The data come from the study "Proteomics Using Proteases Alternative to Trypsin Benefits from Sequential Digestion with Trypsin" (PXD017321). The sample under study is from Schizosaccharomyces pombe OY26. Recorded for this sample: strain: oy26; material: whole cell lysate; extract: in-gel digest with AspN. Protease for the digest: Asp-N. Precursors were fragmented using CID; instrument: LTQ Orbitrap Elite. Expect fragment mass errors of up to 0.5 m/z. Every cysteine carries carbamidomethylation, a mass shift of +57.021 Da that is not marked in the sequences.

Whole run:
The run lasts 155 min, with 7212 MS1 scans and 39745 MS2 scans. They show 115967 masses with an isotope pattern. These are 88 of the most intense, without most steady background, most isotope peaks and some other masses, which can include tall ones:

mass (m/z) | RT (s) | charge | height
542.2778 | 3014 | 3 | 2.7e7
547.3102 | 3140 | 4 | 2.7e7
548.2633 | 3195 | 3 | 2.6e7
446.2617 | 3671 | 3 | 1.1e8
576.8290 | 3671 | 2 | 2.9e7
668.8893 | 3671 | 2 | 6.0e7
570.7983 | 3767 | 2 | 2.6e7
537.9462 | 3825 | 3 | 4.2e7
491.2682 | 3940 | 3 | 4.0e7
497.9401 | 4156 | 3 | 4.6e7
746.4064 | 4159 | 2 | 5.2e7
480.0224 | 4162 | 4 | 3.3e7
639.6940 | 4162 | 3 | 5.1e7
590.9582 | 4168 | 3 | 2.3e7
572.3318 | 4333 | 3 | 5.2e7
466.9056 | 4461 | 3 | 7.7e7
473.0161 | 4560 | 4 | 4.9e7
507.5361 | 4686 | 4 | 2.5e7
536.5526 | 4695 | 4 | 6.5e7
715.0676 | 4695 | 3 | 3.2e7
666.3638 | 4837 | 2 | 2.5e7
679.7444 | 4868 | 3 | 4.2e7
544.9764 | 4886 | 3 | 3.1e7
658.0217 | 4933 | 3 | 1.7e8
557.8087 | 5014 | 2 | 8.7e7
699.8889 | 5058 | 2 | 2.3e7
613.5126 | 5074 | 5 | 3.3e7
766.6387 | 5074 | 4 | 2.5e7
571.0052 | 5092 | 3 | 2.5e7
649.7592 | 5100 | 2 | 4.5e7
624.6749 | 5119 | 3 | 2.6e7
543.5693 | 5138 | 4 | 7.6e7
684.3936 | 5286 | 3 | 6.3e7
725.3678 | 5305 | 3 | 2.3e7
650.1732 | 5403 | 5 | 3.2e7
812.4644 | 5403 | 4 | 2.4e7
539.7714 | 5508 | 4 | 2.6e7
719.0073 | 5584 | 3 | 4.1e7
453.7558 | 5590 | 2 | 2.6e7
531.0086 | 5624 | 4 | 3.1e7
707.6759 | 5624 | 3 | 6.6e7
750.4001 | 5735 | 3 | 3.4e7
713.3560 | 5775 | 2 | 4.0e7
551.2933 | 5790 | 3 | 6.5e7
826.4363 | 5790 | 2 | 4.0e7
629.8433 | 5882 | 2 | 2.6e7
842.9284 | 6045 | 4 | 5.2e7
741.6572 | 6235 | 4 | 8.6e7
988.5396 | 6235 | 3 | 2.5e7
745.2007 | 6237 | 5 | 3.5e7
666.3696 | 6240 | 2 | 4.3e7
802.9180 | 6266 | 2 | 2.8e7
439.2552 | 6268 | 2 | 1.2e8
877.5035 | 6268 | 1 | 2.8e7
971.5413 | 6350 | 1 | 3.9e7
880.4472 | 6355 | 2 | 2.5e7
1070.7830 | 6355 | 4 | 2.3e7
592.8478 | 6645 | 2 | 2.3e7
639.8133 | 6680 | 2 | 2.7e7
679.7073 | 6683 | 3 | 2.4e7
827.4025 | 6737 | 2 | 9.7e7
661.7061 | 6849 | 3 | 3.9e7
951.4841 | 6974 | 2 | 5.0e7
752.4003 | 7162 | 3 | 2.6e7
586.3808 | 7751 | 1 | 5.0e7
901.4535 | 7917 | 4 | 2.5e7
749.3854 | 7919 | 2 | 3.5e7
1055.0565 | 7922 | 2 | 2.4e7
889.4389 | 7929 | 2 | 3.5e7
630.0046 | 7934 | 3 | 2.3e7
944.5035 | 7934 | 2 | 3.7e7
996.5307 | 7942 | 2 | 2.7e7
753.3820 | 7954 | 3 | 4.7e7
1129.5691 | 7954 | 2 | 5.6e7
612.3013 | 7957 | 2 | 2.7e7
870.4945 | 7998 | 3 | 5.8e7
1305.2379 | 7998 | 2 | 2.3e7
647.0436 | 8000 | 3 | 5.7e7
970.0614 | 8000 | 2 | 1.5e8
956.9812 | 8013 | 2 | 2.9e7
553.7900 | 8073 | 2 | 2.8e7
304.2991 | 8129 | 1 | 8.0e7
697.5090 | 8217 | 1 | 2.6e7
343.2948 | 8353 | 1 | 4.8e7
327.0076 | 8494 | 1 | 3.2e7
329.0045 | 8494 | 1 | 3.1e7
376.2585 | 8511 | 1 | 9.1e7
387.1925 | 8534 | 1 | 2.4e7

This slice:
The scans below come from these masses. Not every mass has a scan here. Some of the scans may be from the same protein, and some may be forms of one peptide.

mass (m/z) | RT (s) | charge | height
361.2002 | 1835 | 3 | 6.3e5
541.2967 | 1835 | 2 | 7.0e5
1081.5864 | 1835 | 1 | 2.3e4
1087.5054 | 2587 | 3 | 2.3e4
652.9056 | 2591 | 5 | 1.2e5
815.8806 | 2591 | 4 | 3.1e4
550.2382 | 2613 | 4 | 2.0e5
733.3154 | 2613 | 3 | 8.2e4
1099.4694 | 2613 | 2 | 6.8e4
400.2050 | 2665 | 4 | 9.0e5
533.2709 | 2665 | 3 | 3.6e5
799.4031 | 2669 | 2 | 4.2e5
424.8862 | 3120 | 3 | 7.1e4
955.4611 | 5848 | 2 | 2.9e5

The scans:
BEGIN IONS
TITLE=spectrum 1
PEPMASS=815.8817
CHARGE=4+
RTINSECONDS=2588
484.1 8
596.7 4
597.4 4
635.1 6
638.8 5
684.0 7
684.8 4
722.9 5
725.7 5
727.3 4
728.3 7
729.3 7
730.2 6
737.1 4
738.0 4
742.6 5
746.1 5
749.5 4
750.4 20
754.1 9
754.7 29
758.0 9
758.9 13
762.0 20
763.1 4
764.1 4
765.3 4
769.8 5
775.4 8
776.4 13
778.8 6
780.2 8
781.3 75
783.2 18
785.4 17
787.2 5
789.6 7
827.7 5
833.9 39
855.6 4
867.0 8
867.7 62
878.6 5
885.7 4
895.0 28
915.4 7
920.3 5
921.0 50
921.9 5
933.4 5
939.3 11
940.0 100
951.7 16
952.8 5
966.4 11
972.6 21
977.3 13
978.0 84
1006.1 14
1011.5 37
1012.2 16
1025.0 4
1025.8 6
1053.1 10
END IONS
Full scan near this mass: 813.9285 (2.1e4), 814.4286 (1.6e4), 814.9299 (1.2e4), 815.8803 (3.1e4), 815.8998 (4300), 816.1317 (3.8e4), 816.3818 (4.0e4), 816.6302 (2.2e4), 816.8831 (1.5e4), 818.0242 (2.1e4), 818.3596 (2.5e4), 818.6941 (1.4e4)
Best candidate: DNTNGCTSAGPHFNPEGKTHGDRTAAVRHVG, 99%
Source protein: Superoxide dismutase [Cu-Zn] (sod1, P28758)
Peak labels: 484.1 b5-H2O or y9^2, 781.3 y15^2, 785.4 b15^2, 921.0 b9, 921.9 b9 isotope, 939.3 y27^3, 951.7 y18^2, 966.4 y9, 977.3 y28^3, 978.0 b10

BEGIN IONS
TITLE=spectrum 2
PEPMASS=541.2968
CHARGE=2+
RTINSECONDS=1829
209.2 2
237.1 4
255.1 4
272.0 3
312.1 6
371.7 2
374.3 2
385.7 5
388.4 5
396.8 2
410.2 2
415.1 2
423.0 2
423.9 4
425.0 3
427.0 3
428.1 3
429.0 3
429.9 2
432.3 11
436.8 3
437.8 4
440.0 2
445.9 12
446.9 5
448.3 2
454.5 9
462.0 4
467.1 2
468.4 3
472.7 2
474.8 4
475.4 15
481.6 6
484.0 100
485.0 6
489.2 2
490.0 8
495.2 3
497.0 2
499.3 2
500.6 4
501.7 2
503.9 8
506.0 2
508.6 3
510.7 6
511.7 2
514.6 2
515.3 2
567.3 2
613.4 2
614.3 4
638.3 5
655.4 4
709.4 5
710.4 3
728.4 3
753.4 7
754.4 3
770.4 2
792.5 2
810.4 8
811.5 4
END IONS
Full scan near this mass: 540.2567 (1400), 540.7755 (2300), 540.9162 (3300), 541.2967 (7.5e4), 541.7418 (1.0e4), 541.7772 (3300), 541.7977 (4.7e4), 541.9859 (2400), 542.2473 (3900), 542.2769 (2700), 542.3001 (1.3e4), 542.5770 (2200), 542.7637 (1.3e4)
Best candidate: DRTAAVRHVG, 99%
Source protein: Superoxide dismutase [Cu-Zn] (sod1, P28758)
Peak labels: 255.1 b2-NH3, 272.0 b2, 312.1 y3, 454.5 b8^2, 468.4 y4, 484.0 y9^2, 515.3 b5, 567.3 y5, 614.3 b6, 638.3 y6, 709.4 y7, 753.4 b7-NH3, 754.4 b7-NH3 isotope, 770.4 b7, 792.5 y8-H2O, 810.4 y8, 811.5 y8 isotope

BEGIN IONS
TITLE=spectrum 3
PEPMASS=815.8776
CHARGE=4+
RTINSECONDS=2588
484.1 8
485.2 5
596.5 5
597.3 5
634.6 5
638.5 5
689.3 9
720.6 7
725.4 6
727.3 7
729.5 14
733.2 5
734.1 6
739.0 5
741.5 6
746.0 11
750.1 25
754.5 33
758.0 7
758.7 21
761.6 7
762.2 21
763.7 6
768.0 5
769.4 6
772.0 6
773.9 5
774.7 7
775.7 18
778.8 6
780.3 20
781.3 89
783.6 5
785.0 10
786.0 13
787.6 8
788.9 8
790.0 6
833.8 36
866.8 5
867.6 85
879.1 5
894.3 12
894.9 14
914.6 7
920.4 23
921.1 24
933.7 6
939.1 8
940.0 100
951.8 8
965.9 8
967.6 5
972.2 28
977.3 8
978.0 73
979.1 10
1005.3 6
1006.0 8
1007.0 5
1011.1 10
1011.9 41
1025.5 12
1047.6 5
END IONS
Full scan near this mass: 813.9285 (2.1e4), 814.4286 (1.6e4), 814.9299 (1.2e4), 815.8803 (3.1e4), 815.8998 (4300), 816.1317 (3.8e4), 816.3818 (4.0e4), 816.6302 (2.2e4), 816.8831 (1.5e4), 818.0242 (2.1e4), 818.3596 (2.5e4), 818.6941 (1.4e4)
Best candidate: DNTNGCTSAGPHFNPEGKTHGDRTAAVRHVG, 99%
Source protein: Superoxide dismutase [Cu-Zn] (sod1, P28758)
Peak labels: 484.1 b5-H2O or y9^2, 729.5 y20^3, 781.3 y15^2, 786.0 b15^2, 833.8 y24^3, 867.6 y25^3, 894.9 y17^2, 1025.5 y19^2

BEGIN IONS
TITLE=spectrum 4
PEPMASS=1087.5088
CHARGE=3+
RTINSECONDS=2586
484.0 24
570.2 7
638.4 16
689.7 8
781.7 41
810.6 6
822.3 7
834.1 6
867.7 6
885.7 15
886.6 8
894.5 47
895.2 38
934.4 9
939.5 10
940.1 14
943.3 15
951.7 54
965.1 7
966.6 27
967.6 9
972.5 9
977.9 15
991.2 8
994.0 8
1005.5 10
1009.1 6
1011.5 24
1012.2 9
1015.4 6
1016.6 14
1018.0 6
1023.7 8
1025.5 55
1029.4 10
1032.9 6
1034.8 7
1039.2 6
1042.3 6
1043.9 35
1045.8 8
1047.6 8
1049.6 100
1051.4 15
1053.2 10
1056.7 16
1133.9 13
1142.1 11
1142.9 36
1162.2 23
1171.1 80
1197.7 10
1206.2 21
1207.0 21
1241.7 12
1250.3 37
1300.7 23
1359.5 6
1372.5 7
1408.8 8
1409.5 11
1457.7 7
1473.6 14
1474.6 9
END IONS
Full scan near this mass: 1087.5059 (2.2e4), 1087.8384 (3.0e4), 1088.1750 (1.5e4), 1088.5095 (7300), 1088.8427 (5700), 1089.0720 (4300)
The same neutral mass as scan 1, at another charge and at about the same time. The peaks in common include that scan's y9, y15^2 and y18^2.
Best candidate: DNTNGCTSAGPHFNPEGKTHGDRTAAVRHVG, 90%
Source protein: Superoxide dismutase [Cu-Zn] (sod1, P28758)
Peak labels: 484.0 y9^2 or b5-H2O, 638.4 y6, 781.7 y15^2, 810.6 y8, 822.3 a8, 885.7 y17-H2O^2, 894.5 y17^2, 943.3 b18^2 or y18-NH3^2, 951.7 y18^2, 966.6 y9, 967.6 y9 isotope, 1011.5 y29^3, 1025.5 y19^2, 1049.6 y30^3, 1053.2 b20-H2O^2, 1142.1 y21^2, 1206.2 y23^2, 1359.5 b13, 1408.8 y27^2, 1473.6 b14, 1474.6 b14 isotope

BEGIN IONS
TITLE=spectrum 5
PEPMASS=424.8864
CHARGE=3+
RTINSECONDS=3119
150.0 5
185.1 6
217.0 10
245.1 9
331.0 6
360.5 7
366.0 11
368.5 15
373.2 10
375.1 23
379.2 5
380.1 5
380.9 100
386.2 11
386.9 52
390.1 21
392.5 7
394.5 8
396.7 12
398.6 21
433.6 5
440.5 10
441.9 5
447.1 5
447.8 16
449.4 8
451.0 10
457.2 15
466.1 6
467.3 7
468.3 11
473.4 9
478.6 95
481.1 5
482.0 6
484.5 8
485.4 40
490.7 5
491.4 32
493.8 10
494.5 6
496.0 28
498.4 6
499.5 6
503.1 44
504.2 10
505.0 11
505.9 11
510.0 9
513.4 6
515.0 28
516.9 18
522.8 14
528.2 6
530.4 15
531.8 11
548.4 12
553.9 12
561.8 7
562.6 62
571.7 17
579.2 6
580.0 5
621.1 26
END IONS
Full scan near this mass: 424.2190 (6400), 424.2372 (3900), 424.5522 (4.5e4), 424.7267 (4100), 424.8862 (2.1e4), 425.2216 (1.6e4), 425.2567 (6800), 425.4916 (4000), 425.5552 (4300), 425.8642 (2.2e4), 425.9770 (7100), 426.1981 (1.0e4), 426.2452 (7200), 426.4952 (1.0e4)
Best candidate: none found

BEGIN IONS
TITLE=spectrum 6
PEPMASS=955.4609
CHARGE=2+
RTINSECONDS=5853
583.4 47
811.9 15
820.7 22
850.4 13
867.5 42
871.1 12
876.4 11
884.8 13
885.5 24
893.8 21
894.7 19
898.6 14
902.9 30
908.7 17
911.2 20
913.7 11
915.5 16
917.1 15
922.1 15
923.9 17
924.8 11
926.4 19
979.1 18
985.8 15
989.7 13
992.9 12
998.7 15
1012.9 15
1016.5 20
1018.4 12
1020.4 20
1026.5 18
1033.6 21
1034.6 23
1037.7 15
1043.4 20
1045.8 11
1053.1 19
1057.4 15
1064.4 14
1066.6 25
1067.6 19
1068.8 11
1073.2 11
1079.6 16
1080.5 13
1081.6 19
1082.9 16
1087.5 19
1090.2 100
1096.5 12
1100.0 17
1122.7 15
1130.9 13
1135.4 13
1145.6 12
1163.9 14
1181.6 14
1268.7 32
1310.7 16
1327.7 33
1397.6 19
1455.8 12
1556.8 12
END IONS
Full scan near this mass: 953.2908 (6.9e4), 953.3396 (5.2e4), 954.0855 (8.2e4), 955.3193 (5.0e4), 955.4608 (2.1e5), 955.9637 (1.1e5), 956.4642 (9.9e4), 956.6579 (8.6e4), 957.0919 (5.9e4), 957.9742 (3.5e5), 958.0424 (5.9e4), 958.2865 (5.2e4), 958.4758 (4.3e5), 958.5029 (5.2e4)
Best candidate: DLGNLESDAQGNIKTTFS, 99%
Source protein: Superoxide dismutase [Cu-Zn] (sod1, P28758)
Peak labels: 583.4 y5, 867.5 y8, 915.5 b9, 1026.5 b10-NH3, 1043.4 b10, 1066.6 y10, 1067.6 y10 isotope, 1181.6 y11, 1268.7 y12, 1310.7 b13-NH3, 1327.7 b13, 1397.6 y13, 1455.8 b14, 1556.8 b15

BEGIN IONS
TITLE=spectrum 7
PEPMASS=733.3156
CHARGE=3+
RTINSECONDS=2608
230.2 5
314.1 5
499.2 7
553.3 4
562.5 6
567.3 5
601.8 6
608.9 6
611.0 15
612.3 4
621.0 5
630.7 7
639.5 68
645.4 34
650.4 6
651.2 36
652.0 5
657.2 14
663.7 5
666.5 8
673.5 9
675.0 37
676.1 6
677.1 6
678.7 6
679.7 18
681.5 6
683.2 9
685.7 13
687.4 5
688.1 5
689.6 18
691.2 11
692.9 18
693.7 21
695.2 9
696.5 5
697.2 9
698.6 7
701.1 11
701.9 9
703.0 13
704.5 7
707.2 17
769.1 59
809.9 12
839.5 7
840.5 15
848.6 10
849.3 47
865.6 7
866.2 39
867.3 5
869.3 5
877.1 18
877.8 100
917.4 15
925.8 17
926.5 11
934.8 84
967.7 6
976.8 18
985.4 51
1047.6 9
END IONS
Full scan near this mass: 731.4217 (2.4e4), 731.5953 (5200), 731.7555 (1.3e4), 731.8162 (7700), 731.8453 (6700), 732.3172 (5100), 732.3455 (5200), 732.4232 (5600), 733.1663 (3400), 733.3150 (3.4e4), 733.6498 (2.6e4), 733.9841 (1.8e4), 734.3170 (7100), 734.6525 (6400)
Compared with scan 4, the neutral mass is about 1062.58 Da lighter. Shifted by that mass, divided by the ion's charge: scan 4's y21^2 to 611.0 (y11^2 here), y23^2 to 675.0 (y13^2 here), y27^2 to 877.8 (y17^2 here), y30^3 to 695.2 (y20^3 here).
Best candidate: DNTNGCTSAGPHFNPEGKTHG, 99%
Source protein: Superoxide dismutase [Cu-Zn] (sod1, P28758)
Peak labels: 230.2 b2, 499.2 y5, 562.5 y10^2, 611.0 y11^2, 639.5 y12^2, 675.0 y13^2, 695.2 y20^3, 769.1 y15^2, 839.5 y8, 849.3 y16^2, 877.8 y17^2, 934.8 y18^2, 985.4 y19^2

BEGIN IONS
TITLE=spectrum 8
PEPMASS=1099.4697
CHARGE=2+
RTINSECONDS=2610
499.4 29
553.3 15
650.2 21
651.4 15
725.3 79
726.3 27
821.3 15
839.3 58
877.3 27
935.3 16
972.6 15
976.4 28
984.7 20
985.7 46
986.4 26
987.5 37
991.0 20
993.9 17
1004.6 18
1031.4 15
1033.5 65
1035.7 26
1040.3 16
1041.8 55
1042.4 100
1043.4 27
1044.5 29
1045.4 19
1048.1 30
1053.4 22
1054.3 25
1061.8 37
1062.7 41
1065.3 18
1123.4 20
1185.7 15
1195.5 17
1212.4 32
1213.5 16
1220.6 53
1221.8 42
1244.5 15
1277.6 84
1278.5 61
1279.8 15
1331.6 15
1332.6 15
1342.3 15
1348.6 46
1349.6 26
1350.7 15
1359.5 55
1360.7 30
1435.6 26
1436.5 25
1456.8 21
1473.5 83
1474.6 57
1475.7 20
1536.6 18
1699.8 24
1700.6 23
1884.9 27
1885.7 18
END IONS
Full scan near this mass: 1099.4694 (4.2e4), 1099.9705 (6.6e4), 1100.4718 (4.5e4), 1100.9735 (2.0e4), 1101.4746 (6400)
Best candidate: DNTNGCTSAGPHFNPEGKTHG, 99%
Source protein: Superoxide dismutase [Cu-Zn] (sod1, P28758)
Peak labels: 499.4 y5, 553.3 y10-H2O^2, 725.3 y7, 726.3 y7 isotope, 821.3 y8-H2O, 839.3 y8, 986.4 y9, 1042.4 y20^2, 1123.4 y10, 1195.5 b12-NH3, 1212.4 b12, 1213.5 b12 isotope, 1220.6 y11, 1221.8 y11 isotope, 1277.6 y12, 1278.5 y12 isotope, 1331.6 y13-NH3, 1332.6 y13-NH3 isotope, 1348.6 y13, 1349.6 y13 isotope, 1359.5 b13, 1360.7 b13 isotope, 1435.6 y14, 1436.5 y14 isotope, 1473.5 b14, 1474.6 b14 isotope, 1536.6 y15, 1699.8 b16, 1700.6 b16 isotope, 1884.9 b18

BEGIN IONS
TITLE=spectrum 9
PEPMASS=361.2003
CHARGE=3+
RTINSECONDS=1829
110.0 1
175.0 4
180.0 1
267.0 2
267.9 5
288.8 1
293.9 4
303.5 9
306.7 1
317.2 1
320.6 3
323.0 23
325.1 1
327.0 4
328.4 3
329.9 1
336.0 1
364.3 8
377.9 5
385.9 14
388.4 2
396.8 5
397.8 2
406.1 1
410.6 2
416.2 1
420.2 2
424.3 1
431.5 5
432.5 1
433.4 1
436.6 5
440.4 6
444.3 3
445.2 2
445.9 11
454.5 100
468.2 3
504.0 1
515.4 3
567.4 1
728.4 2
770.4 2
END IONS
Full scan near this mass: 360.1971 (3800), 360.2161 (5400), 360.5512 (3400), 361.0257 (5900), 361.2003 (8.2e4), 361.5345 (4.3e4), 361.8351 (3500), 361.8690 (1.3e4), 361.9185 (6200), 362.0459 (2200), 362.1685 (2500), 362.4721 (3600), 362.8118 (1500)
Same neutral mass as scan 2, at another charge and at about the same time. Recurring here: scan 2's b5, b8^2 and y4.
Best candidate: DRTAAVRHVG, 99%
Source protein: Superoxide dismutase [Cu-Zn] (sod1, P28758)
Peak labels: 175.0 y2, 303.5 b8^3, 323.0 y9^3, 385.9 b7^2, 396.8 y8-H2O^2, 444.3 b4, 454.5 b8^2, 468.2 y4, 515.4 b5

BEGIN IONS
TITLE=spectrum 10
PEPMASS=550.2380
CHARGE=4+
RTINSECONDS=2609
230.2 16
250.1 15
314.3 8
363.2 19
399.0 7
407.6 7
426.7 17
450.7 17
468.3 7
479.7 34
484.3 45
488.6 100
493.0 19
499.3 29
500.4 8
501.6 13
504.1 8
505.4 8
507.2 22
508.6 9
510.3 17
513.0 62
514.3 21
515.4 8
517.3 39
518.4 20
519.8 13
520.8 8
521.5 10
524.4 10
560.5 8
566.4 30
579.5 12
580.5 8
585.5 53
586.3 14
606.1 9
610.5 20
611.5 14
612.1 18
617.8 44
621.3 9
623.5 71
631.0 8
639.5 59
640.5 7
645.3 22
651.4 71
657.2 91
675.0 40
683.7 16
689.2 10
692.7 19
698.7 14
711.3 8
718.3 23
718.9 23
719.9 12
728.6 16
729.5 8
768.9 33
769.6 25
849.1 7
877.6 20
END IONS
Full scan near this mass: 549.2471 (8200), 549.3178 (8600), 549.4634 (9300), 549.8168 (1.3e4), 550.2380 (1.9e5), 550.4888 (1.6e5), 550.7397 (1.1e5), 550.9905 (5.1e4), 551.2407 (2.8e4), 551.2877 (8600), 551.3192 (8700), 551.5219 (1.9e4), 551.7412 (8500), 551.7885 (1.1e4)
Same neutral mass as scan 7, at another charge and at about the same time. Shared peaks include that scan's b2, y5, y12^2, y13^2, y15^2, y16^2 and y17^2.
Best candidate: DNTNGCTSAGPHFNPEGKTHG, 99%
Source protein: Superoxide dismutase [Cu-Zn] (sod1, P28758)
Peak labels: 230.2 b2, 314.3 y3, 407.6 y11^3, 479.7 y14^3, 499.3 y5, 500.4 y5 isotope, 513.0 y15^3, 566.4 y16^3, 585.5 y17^3, 623.5 y18^3, 639.5 y12^2, 657.2 y19^3, 675.0 y13^2, 718.3 y14^2, 768.9 y15^2, 849.1 y16^2, 877.6 y17^2

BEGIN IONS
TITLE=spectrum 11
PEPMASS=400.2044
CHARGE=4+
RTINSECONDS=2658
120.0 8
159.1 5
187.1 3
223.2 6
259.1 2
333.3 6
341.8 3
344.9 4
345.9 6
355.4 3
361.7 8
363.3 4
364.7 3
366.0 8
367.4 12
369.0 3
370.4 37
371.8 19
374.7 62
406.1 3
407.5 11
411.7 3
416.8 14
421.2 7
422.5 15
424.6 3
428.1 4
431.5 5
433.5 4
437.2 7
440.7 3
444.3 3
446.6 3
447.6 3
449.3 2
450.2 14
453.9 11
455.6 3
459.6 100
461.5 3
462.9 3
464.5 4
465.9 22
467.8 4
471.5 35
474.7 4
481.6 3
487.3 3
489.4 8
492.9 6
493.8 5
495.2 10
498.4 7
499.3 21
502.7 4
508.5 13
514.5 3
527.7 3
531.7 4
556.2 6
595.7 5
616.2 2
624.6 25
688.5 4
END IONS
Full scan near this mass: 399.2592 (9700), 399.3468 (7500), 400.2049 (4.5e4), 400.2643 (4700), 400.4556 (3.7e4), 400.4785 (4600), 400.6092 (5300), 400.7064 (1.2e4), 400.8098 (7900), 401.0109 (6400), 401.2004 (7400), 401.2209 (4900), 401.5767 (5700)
Best candidate: DANAKRGFHIHQFG, 95%
Source protein: Superoxide dismutase [Cu-Zn] (sod1, P28758)
Peak labels: 120.0 immonium F, 159.1 a2, 187.1 b2, 223.2 y2, 416.8 b11^3, 459.6 b12^3, 471.5 y12^3 or y8^2, 495.2 y13^3, 499.3 b9^2, 508.5 b13^3, 624.6 b11^2

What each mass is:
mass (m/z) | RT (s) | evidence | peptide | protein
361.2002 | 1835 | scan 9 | DRTAAVRHVG | sod1
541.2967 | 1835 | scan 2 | DRTAAVRHVG | sod1
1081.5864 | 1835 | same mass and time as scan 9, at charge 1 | DRTAAVRHVG | sod1
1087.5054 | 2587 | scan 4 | DNTNGCTSAGPHFNPEGKTHGDRTAAVRHVG | sod1
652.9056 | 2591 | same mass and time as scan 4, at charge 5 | DNTNGCTSAGPHFNPEGKTHGDRTAAVRHVG | sod1
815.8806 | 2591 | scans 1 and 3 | DNTNGCTSAGPHFNPEGKTHGDRTAAVRHVG | sod1
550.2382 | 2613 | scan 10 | DNTNGCTSAGPHFNPEGKTHG | sod1
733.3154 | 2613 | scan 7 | DNTNGCTSAGPHFNPEGKTHG | sod1
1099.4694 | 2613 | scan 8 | DNTNGCTSAGPHFNPEGKTHG | sod1
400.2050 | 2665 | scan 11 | DANAKRGFHIHQFG | sod1
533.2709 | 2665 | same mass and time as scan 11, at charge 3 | DANAKRGFHIHQFG | sod1
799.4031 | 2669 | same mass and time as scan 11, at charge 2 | DANAKRGFHIHQFG | sod1
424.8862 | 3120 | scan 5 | no label | -
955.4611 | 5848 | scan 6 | DLGNLESDAQGNIKTTFS | sod1

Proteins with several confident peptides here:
- Scans 1, 2, 3, 4, 6, 7, 8, 9, 10 and 11: 5 peptides of Superoxide dismutase [Cu-Zn] (sod1, P28758). These scans cover residues 39-101 of its 154 residues.